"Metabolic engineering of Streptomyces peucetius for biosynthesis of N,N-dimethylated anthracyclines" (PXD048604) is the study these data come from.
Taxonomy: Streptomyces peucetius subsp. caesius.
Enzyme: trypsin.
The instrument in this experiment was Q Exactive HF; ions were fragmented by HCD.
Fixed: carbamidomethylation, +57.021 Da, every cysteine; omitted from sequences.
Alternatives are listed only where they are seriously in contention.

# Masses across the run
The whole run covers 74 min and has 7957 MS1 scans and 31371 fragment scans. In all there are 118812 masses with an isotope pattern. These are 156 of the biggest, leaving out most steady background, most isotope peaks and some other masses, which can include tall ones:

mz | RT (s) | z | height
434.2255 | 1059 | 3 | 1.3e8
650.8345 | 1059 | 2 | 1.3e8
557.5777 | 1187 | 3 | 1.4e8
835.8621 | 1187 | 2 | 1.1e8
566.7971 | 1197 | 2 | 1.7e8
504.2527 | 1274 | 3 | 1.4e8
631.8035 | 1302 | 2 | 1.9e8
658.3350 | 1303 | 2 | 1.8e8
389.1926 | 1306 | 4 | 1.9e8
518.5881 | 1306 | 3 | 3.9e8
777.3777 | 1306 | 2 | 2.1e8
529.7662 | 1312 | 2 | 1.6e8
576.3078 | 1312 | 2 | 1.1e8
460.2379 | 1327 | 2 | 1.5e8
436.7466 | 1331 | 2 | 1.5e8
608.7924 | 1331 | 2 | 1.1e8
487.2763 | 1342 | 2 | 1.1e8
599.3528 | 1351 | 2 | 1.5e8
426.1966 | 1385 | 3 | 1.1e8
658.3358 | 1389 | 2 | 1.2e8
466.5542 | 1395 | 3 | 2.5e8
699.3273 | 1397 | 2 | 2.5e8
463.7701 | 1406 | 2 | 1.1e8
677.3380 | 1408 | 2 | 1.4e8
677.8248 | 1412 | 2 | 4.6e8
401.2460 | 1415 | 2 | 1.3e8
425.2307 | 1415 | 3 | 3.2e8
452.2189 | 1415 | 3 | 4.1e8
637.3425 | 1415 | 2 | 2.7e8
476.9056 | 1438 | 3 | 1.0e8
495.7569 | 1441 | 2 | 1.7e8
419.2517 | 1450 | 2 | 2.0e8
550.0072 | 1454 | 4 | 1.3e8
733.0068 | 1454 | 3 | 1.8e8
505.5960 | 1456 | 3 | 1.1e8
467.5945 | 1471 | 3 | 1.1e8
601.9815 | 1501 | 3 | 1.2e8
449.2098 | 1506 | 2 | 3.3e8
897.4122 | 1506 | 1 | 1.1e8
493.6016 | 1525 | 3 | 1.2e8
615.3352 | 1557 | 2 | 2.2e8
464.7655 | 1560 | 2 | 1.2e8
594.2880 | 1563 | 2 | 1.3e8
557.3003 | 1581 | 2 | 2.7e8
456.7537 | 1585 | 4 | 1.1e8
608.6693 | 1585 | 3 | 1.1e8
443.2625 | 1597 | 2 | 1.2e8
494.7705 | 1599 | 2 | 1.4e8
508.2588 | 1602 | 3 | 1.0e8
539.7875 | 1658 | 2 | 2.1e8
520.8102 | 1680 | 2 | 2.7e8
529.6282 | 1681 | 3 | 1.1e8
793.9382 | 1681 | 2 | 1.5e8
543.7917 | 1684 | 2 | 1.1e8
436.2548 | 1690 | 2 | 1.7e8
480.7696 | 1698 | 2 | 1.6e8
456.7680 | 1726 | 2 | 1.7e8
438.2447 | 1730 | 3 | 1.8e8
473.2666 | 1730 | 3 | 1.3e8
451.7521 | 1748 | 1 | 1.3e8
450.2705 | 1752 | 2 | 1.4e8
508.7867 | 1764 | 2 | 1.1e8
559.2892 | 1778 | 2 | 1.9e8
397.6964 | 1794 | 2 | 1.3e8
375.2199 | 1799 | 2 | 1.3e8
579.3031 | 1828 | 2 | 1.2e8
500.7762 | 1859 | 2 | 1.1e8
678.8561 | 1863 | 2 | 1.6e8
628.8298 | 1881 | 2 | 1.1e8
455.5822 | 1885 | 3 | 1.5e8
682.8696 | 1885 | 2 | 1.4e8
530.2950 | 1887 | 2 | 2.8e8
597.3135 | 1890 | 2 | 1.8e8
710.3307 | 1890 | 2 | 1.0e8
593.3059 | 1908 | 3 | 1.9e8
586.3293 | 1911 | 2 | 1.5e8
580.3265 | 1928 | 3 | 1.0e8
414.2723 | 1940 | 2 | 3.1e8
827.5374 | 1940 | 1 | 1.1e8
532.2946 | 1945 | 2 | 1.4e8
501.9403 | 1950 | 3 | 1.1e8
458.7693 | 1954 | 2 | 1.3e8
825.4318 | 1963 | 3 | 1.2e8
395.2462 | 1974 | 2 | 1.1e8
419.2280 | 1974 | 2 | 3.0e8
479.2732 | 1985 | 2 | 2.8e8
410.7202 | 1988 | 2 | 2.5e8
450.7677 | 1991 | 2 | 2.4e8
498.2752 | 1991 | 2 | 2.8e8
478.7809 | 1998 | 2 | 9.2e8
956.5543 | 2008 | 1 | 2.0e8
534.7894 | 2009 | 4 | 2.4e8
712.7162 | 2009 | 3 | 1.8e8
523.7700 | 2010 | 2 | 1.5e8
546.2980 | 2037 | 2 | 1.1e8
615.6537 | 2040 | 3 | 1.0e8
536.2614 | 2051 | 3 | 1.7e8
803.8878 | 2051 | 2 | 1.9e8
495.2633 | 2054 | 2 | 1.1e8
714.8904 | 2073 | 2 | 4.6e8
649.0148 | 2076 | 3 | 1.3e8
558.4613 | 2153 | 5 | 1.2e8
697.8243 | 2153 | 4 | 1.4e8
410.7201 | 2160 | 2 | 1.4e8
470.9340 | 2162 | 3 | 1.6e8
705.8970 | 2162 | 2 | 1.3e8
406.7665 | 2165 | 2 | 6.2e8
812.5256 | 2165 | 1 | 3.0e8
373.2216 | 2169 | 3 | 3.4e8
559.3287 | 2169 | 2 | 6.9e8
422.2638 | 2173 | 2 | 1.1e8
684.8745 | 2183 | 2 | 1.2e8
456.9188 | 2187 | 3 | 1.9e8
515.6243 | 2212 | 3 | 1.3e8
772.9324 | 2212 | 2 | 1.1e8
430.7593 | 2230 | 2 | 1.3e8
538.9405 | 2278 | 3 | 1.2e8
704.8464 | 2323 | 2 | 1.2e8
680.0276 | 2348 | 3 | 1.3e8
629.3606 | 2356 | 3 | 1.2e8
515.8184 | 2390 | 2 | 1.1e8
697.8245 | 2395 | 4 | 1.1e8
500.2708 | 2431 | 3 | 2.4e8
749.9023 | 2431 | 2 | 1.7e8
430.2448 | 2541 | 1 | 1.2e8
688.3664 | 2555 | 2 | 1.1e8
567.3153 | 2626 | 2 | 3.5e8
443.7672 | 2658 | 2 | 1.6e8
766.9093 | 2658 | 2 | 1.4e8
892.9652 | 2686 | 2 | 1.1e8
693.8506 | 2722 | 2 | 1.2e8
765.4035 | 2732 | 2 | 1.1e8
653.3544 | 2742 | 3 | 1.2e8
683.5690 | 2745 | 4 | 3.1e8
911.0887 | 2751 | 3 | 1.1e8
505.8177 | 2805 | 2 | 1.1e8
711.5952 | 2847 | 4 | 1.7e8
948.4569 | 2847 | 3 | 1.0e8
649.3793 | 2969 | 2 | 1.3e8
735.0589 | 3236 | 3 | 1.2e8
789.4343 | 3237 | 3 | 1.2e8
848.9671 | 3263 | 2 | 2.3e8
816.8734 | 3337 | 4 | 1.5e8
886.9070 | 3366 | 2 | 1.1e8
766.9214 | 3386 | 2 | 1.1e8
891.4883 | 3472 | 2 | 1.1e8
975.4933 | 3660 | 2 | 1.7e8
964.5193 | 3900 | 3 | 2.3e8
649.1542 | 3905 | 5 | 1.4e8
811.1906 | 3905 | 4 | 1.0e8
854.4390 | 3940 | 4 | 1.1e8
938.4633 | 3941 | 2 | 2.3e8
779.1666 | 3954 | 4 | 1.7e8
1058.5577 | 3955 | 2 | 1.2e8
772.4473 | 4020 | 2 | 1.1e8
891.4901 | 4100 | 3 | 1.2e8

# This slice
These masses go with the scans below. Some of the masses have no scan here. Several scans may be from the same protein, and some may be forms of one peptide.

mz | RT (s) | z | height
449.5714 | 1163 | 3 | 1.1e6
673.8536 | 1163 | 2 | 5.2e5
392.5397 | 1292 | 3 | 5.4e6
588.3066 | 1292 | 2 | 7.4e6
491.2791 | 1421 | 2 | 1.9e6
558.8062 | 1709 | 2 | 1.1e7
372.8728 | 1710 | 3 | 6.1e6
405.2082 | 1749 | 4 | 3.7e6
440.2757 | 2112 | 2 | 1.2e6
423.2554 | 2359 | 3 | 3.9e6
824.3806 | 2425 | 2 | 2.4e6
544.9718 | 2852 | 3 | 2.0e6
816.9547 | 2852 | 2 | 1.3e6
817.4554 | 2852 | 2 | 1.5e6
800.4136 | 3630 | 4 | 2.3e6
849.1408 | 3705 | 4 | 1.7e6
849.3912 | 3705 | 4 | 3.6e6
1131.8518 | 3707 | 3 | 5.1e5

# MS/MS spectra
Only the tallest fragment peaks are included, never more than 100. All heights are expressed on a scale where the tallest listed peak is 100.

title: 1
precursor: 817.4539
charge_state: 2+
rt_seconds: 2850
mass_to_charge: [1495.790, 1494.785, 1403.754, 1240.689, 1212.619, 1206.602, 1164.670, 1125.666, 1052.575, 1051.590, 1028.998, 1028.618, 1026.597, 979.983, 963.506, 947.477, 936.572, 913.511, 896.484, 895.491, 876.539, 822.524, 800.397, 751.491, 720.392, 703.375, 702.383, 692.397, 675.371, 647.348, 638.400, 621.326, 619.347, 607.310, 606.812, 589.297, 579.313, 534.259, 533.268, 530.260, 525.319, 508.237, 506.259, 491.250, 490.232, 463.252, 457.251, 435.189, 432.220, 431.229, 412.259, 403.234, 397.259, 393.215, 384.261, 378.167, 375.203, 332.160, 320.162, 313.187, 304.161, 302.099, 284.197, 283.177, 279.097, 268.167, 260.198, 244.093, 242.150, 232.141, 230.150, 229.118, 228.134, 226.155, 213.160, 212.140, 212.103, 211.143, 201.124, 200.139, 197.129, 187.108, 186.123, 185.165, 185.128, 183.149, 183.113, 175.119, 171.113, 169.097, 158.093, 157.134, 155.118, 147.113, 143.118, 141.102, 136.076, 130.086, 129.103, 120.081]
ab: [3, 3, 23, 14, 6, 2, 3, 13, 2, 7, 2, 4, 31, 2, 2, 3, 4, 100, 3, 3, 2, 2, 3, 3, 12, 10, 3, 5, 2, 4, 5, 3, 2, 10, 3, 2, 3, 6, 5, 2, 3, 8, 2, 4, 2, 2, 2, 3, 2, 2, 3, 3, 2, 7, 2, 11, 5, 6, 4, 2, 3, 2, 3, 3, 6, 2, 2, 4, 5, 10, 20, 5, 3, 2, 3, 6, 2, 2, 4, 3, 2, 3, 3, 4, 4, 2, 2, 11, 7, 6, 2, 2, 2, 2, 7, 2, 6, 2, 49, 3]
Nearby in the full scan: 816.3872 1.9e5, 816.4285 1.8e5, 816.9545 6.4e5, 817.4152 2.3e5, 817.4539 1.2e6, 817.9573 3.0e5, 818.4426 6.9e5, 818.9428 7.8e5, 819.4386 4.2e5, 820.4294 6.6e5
Leading candidate: TKYDVLPIGITAEGR isolated at M+1 0.99
Marked peaks:
  175.119 y1
  232.141 y2
  432.220 y4
  533.268 y5
  703.375 y7
  913.511 y9
  1026.597 y10
  1125.666 y11
  1240.689 y12
  1403.754 y13
  702.383 y13(2+)
  230.150 b2
  393.215 b3
  508.237 b4
  607.310 b5
  720.392 b6
  158.093 y1-17
  896.484 y9-17
  212.140 b2-18
  375.203 b3-18
  490.232 b4-18
  589.297 b5-18
  579.313 a5
  692.397 a6
  143.118 internal IG-28
  171.113 internal IG
  183.149 internal LP-28
  185.165 internal VL-28
  211.143 internal LP
  213.160 internal VL
  268.167 internal PIG
  279.097 internal YD
  284.197 internal IGI
  378.167 internal YDV
  491.250 internal YDVL
  506.259 internal KYDV
  136.076 imm. Y

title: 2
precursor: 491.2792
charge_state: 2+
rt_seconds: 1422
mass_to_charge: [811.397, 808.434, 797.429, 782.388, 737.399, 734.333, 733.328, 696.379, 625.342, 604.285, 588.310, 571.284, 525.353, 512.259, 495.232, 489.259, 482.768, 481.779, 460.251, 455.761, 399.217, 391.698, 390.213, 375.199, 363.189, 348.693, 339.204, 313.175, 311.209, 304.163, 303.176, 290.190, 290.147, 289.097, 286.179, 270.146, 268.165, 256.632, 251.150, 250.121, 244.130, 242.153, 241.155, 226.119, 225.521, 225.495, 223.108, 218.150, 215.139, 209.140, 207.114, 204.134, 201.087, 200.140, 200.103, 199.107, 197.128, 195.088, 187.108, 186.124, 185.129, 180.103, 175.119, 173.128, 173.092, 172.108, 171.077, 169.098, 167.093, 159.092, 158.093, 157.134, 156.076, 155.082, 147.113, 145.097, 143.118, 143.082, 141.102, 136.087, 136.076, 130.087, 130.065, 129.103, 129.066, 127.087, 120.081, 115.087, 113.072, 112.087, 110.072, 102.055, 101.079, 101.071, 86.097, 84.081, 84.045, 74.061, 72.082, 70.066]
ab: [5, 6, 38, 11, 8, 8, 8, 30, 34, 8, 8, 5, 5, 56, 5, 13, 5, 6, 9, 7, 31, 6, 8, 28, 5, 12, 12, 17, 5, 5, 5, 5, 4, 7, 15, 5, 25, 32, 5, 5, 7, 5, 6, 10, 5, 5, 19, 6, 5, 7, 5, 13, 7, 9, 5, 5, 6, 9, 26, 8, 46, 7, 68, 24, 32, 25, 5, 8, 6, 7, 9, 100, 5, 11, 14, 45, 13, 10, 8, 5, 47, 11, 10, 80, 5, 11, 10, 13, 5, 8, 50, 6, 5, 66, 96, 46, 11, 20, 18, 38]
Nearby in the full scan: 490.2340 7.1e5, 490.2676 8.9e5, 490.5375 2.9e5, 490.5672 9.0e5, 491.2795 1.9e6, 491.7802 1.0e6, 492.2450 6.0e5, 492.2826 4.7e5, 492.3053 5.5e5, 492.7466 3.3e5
Leading candidate: ALTALHAER 0.99
Protein: GntR family transcriptional regulator (OGH68_27910, A0ABY6ID26)
Marked peaks:
  175.119 y1
  304.163 y2
  375.199 y3
  512.259 y4
  256.632 y4(2+)
  625.342 y5
  313.175 y5(2+)
  696.379 y6
  348.693 y6(2+)
  797.429 y7
  399.217 y7(2+)
  455.761 y8(2+)
  185.129 b2
  286.179 b3
  158.093 y1-17
  495.232 y4-17
  390.213 y7-18(2+)
  268.165 b3-18
  339.204 b4-18
  157.134 a2
  482.768 precursor-17(2+)
  145.097 internal TA-28
  155.082 internal TA-18
  173.092 internal TA
  197.128 internal LT-18
  201.087 internal AE
  215.139 internal LT
  251.150 internal LH
  74.061 imm. T
  84.045 imm. E-18
  86.097 imm. L/I
  102.055 imm. E
  110.072 imm. H
  112.087 imm. R-17

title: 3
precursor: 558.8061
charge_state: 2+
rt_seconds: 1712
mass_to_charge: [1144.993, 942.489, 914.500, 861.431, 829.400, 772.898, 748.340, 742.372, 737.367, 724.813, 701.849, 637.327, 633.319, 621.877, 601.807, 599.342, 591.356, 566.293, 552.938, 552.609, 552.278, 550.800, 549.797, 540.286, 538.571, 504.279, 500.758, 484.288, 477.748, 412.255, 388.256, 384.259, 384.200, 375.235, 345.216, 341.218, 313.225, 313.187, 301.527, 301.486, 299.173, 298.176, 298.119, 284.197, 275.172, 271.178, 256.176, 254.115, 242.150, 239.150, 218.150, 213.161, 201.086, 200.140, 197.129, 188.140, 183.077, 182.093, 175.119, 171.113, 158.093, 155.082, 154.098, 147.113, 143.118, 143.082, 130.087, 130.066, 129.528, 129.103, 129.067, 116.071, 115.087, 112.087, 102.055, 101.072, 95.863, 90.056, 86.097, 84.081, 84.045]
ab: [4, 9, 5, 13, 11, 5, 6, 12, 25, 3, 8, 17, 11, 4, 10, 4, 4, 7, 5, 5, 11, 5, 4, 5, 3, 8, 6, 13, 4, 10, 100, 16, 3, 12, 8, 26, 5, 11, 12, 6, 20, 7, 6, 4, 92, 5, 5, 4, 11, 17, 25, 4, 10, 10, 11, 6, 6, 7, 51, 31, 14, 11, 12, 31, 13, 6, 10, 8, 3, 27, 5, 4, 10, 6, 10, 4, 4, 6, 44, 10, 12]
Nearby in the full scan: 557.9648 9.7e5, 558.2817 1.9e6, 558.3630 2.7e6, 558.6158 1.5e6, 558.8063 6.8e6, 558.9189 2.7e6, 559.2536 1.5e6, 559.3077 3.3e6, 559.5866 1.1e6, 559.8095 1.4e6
Leading candidate: VRLDEESLR 0.99
Marked peaks:
  175.119 y1
  375.235 y3
  504.279 y4
  633.319 y5
  748.340 y6
  861.431 y7
  256.176 b2
  484.288 b4
  742.372 b6
  829.400 b7
  942.489 b8
  158.093 y1-17
  271.178 y2-17
  500.758 y8-17(2+)
  239.150 b2-17
  549.797 precursor-18(2+)
  84.045 imm. E-18
  86.097 imm. L/I
  102.055 imm. E
  112.087 imm. R-17

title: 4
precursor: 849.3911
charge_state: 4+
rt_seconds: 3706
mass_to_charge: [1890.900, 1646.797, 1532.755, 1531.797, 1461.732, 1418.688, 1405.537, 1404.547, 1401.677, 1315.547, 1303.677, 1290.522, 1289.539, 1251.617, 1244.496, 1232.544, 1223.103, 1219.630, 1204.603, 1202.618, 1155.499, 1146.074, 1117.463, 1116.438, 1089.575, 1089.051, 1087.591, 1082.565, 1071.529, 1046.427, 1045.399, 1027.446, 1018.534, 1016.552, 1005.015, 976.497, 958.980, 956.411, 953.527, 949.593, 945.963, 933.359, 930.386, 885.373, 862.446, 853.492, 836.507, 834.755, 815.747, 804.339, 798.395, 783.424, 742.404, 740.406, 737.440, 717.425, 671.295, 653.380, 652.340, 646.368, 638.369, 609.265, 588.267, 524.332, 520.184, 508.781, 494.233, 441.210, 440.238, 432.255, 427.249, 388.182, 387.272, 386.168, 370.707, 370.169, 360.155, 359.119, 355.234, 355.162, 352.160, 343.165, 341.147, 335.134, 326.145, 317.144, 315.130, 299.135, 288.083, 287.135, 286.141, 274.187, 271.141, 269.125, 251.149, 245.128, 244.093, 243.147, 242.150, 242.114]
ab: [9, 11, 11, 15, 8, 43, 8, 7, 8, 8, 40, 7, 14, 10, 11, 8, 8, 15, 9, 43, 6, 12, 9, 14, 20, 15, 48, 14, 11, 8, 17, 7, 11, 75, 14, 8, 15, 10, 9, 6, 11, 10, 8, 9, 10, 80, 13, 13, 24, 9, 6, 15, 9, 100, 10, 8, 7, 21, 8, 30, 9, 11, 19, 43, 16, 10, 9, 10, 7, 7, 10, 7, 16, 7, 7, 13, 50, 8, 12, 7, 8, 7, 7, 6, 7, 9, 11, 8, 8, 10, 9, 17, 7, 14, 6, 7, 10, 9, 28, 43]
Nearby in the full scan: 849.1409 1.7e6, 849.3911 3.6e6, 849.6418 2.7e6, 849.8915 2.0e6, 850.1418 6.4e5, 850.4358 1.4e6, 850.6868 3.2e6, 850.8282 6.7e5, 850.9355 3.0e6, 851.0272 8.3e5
Leading candidate: TSAGAADGDAIHFECPFDLDTDAYLSEHLVR isolated at M+1 0.99
Marked peaks:
  274.187 y2
  387.272 y3
  524.332 y4
  653.380 y5
  740.406 y6
  370.707 y6(2+)
  853.492 y7
  427.249 y7(2+)
  1016.552 y8
  508.781 y8(2+)
  1087.591 y9
  1202.618 y10
  1303.677 y11
  652.340 y11(2+)
  1418.688 y12
  1531.797 y13
  1646.797 y14
  1890.900 y16
  945.963 y16(2+)
  317.144 b4
  388.182 b5
  1401.677 y12-17
  242.114 b3-18
  299.135 b4-18
  370.169 b5-18
  441.210 b6-18
  244.093 internal ADG
  245.128 internal PF
  251.149 internal IH
  271.141 internal AGAA
  287.135 internal SAGA
  288.083 internal DGD
  315.130 internal GAAD
  359.119 internal ADGD
  360.155 internal PFD
  520.184 internal CPFD
  588.267 internal PFDLD

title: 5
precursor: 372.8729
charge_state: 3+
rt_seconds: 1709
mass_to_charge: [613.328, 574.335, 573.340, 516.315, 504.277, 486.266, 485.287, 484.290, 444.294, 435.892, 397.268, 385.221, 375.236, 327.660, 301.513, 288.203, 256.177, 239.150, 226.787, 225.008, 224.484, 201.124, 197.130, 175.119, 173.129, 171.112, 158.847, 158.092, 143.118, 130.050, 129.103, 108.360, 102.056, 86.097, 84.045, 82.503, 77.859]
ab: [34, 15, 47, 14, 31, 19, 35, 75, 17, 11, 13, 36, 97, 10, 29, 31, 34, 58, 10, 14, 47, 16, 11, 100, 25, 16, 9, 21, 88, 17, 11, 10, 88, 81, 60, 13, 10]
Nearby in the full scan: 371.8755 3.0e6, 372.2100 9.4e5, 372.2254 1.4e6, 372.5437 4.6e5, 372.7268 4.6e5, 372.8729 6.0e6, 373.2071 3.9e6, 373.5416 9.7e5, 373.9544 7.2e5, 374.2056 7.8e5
The same neutral mass as scan 3, at another charge and at about the same time. Recurring here: scan 3's b2, b4, y1, y3 and y4.
Leading candidate: VRLDEESLR 0.99
Marked peaks:
  175.119 y1
  288.203 y2
  375.236 y3
  504.277 y4
  256.177 b2
  484.290 b4
  613.328 b5
  158.092 y1-17
  486.266 y4-18
  239.150 b2-17
  173.129 internal SL-28
  201.124 internal SL
  385.221 internal RLD
  84.045 imm. E-18
  86.097 imm. L/I
  102.056 imm. E

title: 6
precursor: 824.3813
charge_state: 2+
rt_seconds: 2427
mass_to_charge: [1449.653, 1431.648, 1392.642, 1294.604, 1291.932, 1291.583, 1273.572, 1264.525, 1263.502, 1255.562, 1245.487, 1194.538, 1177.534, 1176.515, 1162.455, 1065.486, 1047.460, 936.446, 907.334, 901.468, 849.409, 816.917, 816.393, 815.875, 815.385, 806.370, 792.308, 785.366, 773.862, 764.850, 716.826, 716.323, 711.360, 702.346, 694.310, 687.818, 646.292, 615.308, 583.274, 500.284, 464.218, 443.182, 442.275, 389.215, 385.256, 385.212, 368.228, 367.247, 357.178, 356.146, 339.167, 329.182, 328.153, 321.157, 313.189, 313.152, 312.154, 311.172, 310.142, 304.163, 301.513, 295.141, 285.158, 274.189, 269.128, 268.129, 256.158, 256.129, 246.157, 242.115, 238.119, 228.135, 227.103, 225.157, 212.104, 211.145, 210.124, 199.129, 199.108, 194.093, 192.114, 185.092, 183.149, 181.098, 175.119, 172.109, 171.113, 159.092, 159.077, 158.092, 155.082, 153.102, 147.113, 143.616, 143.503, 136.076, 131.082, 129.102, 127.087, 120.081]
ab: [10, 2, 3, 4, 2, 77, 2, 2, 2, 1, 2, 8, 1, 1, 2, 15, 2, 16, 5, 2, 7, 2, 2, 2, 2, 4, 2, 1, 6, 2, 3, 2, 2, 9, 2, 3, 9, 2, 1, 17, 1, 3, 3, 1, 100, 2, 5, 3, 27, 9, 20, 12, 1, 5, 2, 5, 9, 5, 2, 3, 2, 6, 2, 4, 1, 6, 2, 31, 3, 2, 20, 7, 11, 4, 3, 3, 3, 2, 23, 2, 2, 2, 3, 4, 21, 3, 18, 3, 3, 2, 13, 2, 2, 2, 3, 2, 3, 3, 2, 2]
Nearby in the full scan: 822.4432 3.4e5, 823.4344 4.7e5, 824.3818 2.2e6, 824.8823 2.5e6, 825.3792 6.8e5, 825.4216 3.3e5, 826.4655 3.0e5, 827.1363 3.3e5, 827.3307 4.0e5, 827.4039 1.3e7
Leading candidate: TPGTPEESFSDDPLR 0.99
Protein: CCA tRNA nucleotidyltransferase (OGH68_18555, A0ABY6IBP5)
Marked peaks:
  175.119 y1
  385.256 y3
  500.284 y4
  615.308 y5
  702.346 y6
  849.409 y7
  936.446 y8
  1065.486 y9
  1194.538 y10
  1291.583 y11
  646.292 y11(2+)
  1392.642 y12
  1449.653 y13
  773.862 y14(2+)
  199.108 b2
  256.129 b3
  357.178 b4
  583.274 b6
  1263.502 b12
  158.092 y1-17
  367.247 y3-18
  368.228 y3-17
  1176.515 y10-18
  1273.572 y11-18
  687.818 y12-18(2+)
  1431.648 y13-18
  716.323 y13-18(2+)
  764.850 y14-18(2+)
  181.098 b2-18
  238.119 b3-18
  339.167 b4-18
  694.310 b7-18
  1245.487 b12-18
  171.113 a2
  228.135 a3
  329.182 a4
  815.875 precursor-17(2+)
  127.087 internal PG-28
  131.082 internal GT-28
  155.082 internal PG
  159.077 internal GT
  183.149 internal PL-28
  211.145 internal PL
  227.103 internal PE
  310.142 internal TPE-18
  328.153 internal TPE
  356.146 internal PEE
  120.081 imm. F
  716.826 y13-18(2+)+i

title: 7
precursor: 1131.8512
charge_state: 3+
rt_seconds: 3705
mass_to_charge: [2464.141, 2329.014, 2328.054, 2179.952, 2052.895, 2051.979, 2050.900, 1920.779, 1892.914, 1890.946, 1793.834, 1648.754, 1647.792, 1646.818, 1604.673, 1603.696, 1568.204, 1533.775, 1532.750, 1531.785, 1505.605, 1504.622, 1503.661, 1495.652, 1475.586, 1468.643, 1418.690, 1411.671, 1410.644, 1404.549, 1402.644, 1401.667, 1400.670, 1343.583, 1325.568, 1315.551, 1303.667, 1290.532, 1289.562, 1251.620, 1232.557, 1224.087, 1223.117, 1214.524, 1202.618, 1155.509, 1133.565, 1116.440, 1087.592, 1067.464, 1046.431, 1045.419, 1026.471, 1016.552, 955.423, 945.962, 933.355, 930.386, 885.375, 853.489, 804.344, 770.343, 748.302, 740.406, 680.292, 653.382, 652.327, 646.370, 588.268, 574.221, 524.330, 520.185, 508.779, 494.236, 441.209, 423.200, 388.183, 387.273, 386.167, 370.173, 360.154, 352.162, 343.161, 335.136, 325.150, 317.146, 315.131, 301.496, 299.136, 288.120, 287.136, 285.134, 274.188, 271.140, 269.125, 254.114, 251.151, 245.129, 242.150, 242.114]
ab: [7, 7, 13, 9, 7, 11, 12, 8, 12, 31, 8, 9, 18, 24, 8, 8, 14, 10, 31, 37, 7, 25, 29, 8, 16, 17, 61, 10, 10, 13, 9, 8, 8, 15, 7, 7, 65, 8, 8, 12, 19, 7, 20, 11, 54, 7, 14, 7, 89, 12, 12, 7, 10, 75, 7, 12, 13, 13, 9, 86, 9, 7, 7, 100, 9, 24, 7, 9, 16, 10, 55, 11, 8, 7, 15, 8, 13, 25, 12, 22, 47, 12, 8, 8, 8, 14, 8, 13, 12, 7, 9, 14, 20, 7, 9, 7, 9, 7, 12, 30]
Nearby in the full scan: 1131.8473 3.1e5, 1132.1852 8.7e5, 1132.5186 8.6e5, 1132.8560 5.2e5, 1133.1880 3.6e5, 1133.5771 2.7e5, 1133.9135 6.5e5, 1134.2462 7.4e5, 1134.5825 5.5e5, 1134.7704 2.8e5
Leading candidate: TSAGAADGDAIHFECPFDLDTDAYLSEHLVR 0.99
Marked peaks:
  274.188 y2
  387.273 y3
  524.330 y4
  653.382 y5
  740.406 y6
  853.489 y7
  1016.552 y8
  508.779 y8(2+)
  1087.592 y9
  1202.618 y10
  1303.667 y11
  652.327 y11(2+)
  1418.690 y12
  1531.785 y13
  1646.818 y14
  1890.946 y16
  945.962 y16(2+)
  2464.141 y20
  1232.557 y20(2+)
  1410.644 y24(2+)
  1503.661 y26(2+)
  317.146 b4
  388.183 b5
  1067.464 b12
  1214.524 b13
  1343.583 b14
  1400.670 y12-18
  1401.667 y12-17
  1155.509 y19-17(2+)
  242.114 b3-18
  299.136 b4-18
  370.173 b5-18
  441.209 b6-18
  1325.568 b14-18
  245.129 internal PF
  251.151 internal IH
  271.140 internal AGAA
  285.134 internal HF
  287.136 internal SAGA
  288.120 internal TDA
  315.131 internal GAAD
  360.154 internal PFD
  520.185 internal CPFD
  588.268 internal PFDLD

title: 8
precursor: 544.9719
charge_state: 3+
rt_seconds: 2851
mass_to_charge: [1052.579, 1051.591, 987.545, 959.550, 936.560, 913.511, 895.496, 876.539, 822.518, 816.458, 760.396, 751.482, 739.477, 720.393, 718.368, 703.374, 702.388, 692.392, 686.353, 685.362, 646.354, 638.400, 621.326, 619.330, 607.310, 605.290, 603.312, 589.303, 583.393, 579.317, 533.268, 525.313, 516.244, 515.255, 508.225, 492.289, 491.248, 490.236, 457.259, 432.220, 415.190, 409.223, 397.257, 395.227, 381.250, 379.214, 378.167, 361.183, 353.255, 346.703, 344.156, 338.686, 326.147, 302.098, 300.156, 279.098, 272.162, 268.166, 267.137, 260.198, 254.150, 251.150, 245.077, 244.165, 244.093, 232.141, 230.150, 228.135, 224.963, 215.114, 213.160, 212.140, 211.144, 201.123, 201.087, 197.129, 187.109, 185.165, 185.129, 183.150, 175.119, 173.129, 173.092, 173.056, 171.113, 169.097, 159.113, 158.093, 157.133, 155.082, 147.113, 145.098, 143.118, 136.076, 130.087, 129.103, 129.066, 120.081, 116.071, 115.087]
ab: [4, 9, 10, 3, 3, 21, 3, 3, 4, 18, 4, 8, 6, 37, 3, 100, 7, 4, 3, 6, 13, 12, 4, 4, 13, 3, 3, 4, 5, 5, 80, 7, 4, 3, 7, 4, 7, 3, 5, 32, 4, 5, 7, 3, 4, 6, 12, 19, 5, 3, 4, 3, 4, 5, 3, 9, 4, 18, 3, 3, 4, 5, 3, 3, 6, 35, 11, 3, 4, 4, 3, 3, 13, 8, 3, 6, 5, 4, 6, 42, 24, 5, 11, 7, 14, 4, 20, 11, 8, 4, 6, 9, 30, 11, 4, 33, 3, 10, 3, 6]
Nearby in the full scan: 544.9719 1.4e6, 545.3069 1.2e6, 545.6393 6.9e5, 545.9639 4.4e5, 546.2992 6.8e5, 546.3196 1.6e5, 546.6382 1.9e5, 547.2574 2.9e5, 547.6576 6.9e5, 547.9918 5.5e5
Leading candidate: TKYDVLPIGITAEGR 0.98
Marked peaks:
  175.119 y1
  232.141 y2
  361.183 y3
  432.220 y4
  533.268 y5
  267.137 y5(2+)
  646.354 y6
  703.374 y7
  816.458 y8
  913.511 y9
  457.259 y9(2+)
  702.388 y13(2+)
  230.150 b2
  607.310 b5
  720.393 b6
  409.223 b7(2+)
  987.545 b9
  158.093 y1-17
  215.114 y2-17
  344.156 y3-17
  415.190 y4-17
  515.255 y5-18
  516.244 y5-17
  685.362 y7-18
  686.353 y7-17
  895.496 y9-18
  212.140 b2-18
  589.303 b5-18
  579.317 a5
  143.118 internal IG-28
  145.098 internal TA-28
  155.082 internal TA-18
  171.113 internal IG
  173.092 internal TA
  183.150 internal LP-28
  185.165 internal VL-28
  201.087 internal AE
  211.144 internal LP
  213.160 internal VL
  254.150 internal GIT-18
  268.166 internal PIG
  272.162 internal GIT
  279.098 internal YD
  378.167 internal YDV
  381.250 internal LPIG
  491.248 internal YDVL
  136.076 imm. Y

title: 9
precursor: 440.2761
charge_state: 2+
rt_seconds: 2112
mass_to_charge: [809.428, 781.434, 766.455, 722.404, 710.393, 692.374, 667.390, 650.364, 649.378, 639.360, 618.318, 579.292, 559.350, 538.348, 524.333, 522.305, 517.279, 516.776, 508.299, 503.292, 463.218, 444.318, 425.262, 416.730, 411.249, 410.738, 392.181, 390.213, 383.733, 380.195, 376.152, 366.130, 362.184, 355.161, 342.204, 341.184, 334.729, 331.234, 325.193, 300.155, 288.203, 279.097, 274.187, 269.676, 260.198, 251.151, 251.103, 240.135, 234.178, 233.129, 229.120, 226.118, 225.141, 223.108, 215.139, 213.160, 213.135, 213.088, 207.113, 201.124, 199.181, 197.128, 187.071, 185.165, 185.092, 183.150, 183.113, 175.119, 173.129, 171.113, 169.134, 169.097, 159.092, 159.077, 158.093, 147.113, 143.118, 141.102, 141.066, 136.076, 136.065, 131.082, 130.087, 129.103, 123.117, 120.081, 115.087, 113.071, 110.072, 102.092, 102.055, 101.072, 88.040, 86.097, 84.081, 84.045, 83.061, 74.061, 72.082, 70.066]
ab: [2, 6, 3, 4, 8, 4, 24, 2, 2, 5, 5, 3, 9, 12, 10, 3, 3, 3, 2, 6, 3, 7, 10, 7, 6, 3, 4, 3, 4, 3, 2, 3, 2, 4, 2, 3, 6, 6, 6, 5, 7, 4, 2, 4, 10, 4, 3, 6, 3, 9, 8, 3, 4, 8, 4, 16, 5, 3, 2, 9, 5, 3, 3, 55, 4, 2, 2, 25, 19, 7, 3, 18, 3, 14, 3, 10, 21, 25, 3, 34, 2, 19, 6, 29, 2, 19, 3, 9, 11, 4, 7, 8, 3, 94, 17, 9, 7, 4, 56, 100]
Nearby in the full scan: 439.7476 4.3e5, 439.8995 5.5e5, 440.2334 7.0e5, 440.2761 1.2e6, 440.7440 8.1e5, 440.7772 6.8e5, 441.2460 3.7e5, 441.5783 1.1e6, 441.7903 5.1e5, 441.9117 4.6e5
Leading candidate: LVELHLR 0.99
Protein: CCA tRNA nucleotidyltransferase (OGH68_18555, A0ABY6IBP5)
Marked peaks:
  175.119 y1
  288.203 y2
  425.262 y3
  538.348 y4
  269.676 y4(2+)
  667.390 y5
  766.455 y6
  383.733 y6(2+)
  213.160 b2
  342.204 b3
  158.093 y1-17
  649.378 y5-18
  650.364 y5-17
  325.193 y5-18(2+)
  185.165 a2
  362.184 internal ELH-18
  380.195 internal ELH
  72.082 imm. V
  84.045 imm. E-18
  86.097 imm. L/I
  102.055 imm. E
  110.072 imm. H

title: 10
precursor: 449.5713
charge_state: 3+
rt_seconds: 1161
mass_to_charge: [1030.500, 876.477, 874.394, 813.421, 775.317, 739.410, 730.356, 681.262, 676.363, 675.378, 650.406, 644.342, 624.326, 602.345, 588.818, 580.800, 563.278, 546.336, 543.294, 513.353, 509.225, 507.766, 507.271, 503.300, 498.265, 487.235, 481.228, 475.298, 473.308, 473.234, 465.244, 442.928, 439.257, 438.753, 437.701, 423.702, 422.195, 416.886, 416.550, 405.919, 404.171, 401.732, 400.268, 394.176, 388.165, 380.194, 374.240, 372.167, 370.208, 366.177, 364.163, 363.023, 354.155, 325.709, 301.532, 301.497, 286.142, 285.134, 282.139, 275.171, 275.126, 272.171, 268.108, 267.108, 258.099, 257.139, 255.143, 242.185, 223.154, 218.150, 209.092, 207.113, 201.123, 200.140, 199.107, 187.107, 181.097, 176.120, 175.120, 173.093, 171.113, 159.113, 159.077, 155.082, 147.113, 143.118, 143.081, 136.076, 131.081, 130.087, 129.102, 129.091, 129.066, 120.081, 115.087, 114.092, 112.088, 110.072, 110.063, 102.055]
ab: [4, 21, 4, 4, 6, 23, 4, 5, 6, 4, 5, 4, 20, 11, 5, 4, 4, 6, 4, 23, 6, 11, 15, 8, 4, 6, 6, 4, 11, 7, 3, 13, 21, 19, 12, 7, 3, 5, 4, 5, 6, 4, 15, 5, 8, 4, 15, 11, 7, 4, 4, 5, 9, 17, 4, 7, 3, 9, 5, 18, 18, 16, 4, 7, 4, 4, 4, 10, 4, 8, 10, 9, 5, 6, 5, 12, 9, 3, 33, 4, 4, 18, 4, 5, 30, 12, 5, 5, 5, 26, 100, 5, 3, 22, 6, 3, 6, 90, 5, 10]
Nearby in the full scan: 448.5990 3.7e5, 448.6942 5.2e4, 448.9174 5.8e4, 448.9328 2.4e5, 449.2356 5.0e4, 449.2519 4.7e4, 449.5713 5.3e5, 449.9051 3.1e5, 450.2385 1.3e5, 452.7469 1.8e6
Leading candidate: VSFHHHEVVGAK 0.99
Protein: CCA tRNA nucleotidyltransferase (OGH68_18555, A0ABY6IBP5)
Marked peaks:
  147.113 y1
  218.150 y2
  275.171 y3
  374.240 y4
  473.308 y5
  602.345 y6
  739.410 y7
  370.208 y7(2+)
  507.271 y9(2+)
  580.800 y10(2+)
  416.550 y11(3+)
  187.107 b2
  874.394 b7
  437.701 b7(2+)
  487.235 b8(2+)
  129.102 y1-18
  130.087 y1-17
  200.140 y2-18
  201.123 y2-17
  498.265 y9-18(2+)
  159.113 a2
  354.155 internal SFH-18
  366.177 internal HEV
  372.167 internal SFH
  404.171 internal HHE
  422.195 internal FHH
  465.244 internal HEVV
  509.225 internal SFHH
  102.055 imm. E
  110.072 imm. H
  120.081 imm. F
  416.886 y11(3+)+i

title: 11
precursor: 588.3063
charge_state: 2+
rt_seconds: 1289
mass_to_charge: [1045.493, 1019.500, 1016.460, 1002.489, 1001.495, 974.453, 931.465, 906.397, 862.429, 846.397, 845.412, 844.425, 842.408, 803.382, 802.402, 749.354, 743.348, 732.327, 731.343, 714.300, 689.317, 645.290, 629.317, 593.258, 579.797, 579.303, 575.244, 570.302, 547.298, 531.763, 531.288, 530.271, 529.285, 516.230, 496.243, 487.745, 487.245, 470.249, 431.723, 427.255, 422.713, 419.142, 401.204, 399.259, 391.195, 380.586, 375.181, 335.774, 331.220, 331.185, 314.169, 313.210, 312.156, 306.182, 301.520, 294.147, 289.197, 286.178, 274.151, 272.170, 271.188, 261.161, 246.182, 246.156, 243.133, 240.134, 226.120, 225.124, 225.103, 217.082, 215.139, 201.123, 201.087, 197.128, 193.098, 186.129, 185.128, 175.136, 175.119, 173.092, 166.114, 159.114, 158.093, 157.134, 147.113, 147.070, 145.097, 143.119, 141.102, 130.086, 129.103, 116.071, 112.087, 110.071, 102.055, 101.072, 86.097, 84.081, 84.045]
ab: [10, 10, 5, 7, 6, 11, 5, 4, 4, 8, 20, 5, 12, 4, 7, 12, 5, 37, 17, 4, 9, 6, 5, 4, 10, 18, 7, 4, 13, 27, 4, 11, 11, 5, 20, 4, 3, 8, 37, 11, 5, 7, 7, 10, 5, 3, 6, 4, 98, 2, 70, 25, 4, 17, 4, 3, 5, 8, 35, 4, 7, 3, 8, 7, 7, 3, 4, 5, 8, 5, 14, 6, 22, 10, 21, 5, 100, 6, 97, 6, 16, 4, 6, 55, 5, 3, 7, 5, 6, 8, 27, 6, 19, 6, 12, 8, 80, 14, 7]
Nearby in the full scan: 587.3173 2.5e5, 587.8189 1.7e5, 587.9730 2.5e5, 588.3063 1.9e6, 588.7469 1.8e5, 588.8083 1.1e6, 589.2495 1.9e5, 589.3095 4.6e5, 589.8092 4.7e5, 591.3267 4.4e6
Leading candidate: LAEISDTDRR 0.99
Marked peaks:
  175.119 y1
  331.220 y2
  547.298 y4
  749.354 y6
  375.181 y6(2+)
  431.723 y7(2+)
  496.243 y8(2+)
  531.763 y9(2+)
  185.128 b2
  314.169 b3
  427.255 b4
  629.317 b6
  1001.495 b9
  158.093 y1-17
  313.210 y2-18
  529.285 y4-18
  530.271 y4-17
  645.290 y5-17
  731.343 y6-18
  732.327 y6-17
  844.425 y7-18
  845.412 y7-17
  422.713 y7-18(2+)
  974.453 y8-17
  1045.493 y9-17
  157.134 a2
  286.178 a3
  399.259 a4
  579.303 precursor-18(2+)
  579.797 precursor-17(2+)
  173.092 internal AE-28
  201.087 internal AE
  201.123 internal IS
  215.139 internal EI-28
  217.082 internal DT
  225.124 internal EI-18
  243.133 internal EI
  401.204 internal AEIS
  419.142 internal SDTD
  84.045 imm. E-18
  86.097 imm. L/I
  102.055 imm. E
  112.087 imm. R-17

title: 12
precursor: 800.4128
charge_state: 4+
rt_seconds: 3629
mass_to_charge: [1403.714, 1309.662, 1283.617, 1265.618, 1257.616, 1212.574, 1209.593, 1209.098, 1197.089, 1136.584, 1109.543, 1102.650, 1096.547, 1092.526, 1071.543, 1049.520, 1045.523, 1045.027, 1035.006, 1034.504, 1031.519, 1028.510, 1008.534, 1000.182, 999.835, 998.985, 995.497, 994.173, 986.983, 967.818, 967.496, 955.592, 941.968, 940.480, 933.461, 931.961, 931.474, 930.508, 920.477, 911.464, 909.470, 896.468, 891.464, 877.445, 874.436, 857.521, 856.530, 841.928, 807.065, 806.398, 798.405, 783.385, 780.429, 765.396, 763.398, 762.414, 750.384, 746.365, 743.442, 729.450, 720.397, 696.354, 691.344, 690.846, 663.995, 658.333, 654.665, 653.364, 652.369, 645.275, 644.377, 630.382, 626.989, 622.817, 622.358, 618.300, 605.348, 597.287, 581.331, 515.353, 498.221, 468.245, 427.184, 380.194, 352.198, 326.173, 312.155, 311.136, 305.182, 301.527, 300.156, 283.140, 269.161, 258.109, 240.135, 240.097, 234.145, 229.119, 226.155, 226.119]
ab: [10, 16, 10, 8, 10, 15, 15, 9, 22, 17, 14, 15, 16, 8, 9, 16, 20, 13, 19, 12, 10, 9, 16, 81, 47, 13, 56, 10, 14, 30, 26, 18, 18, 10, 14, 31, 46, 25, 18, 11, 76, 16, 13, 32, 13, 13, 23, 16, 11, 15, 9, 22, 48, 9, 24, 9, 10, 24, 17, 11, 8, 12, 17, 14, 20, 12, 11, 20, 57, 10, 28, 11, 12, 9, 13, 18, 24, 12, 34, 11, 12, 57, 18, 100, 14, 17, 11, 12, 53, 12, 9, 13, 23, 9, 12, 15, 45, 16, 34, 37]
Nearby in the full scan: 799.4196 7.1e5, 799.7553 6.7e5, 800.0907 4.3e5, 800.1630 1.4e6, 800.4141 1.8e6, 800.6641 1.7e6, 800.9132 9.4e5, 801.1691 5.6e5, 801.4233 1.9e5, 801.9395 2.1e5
Leading candidate: SLPGPQPKPLDANEAGRFADQVEQALYASK isolated at M+1 0.99
Marked peaks:
  234.145 y2
  305.182 y3
  468.245 y4
  581.331 y5
  652.369 y6
  780.429 y7
  909.470 y8
  1008.534 y9
  1136.584 y10
  841.928 y15(2+)
  877.445 y16(2+)
  941.968 y17(2+)
  998.985 y18(2+)
  1034.504 y19(2+)
  1197.089 y22(2+)
  798.405 y22(3+)
  1309.662 y24(2+)
  967.496 y27(3+)
  999.835 y28(3+)
  1031.519 b20(2+)
  1209.593 b23(2+)
  762.414 y7-18
  763.398 y7-17
  891.464 y8-18
  933.461 y17-17(2+)
  240.097 internal EAG-18
  258.109 internal EAG
  283.140 internal GPQ
  300.156 internal LDA
  326.173 internal PLD
  380.194 internal PGPQ
  622.358 internal PKPLDA
  1035.006 y19(2+)+i

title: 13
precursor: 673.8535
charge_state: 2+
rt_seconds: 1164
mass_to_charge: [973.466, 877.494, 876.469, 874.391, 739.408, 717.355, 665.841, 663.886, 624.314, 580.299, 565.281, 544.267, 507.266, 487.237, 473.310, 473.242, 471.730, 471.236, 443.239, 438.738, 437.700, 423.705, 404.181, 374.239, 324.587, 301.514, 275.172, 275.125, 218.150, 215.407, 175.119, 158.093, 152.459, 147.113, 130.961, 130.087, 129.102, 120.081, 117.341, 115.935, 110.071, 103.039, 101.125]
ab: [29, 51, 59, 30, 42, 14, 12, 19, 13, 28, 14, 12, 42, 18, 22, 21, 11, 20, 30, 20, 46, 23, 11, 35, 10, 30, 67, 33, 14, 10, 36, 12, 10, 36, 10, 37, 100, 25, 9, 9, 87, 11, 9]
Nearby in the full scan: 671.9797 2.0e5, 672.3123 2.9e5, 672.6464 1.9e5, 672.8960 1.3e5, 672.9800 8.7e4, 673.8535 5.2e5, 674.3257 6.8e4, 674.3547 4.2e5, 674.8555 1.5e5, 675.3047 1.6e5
The same neutral mass as scan 10, in a different charge state and at about the same time. Shared peaks include scan 10's b8(2+), y1, y2, y3, y4, y5, y7 and y9(2+).
Leading candidate: VSFHHHEVVGAK 0.99
Protein: CCA tRNA nucleotidyltransferase (OGH68_18555, A0ABY6IBP5)
Marked peaks:
  147.113 y1
  218.150 y2
  275.172 y3
  374.239 y4
  473.310 y5
  739.408 y7
  876.469 y8
  438.738 y8(2+)
  507.266 y9(2+)
  624.314 y11(2+)
  471.236 b4
  874.391 b7
  437.700 b7(2+)
  973.466 b8
  487.237 b8(2+)
  565.281 b10(2+)
  129.102 y1-18
  130.087 y1-17
  443.239 a4
  275.125 internal HH
  110.071 imm. H
  120.081 imm. F

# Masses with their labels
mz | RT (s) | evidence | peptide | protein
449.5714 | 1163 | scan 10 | VSFHHHEVVGAK | CCA tRNA nucleotidyltransferase (A0ABY6IBP5)
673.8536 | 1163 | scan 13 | VSFHHHEVVGAK | CCA tRNA nucleotidyltransferase (A0ABY6IBP5)
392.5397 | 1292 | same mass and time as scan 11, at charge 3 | LAEISDTDRR | -
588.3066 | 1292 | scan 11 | LAEISDTDRR | -
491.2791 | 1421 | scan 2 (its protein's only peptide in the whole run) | ALTALHAER | GntR family transcriptional regulator (A0ABY6ID26) (rests on one peptide)
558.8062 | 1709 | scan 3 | VRLDEESLR | -
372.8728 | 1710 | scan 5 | VRLDEESLR | -
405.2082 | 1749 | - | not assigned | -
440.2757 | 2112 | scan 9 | LVELHLR | CCA tRNA nucleotidyltransferase (A0ABY6IBP5)
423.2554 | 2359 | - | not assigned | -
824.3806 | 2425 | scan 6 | TPGTPEESFSDDPLR | CCA tRNA nucleotidyltransferase (A0ABY6IBP5)
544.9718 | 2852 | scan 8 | TKYDVLPIGITAEGR | -
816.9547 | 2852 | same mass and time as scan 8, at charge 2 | TKYDVLPIGITAEGR | -
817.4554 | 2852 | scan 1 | TKYDVLPIGITAEGR isolated at M+1 | -
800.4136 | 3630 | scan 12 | SLPGPQPKPLDANEAGRFADQVEQALYASK isolated at M+1 | -
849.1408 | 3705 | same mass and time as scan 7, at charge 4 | TSAGAADGDAIHFECPFDLDTDAYLSEHLVR | -
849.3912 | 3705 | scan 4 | TSAGAADGDAIHFECPFDLDTDAYLSEHLVR isolated at M+1 | -
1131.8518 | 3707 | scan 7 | TSAGAADGDAIHFECPFDLDTDAYLSEHLVR | -

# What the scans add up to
- Scans 6, 9, 10 and 13: 3 peptides of CCA tRNA nucleotidyltransferase (OGH68_18555, A0ABY6IBP5). These scans cover residues 177-191, 324-335 and 357-363 of its 488 residues.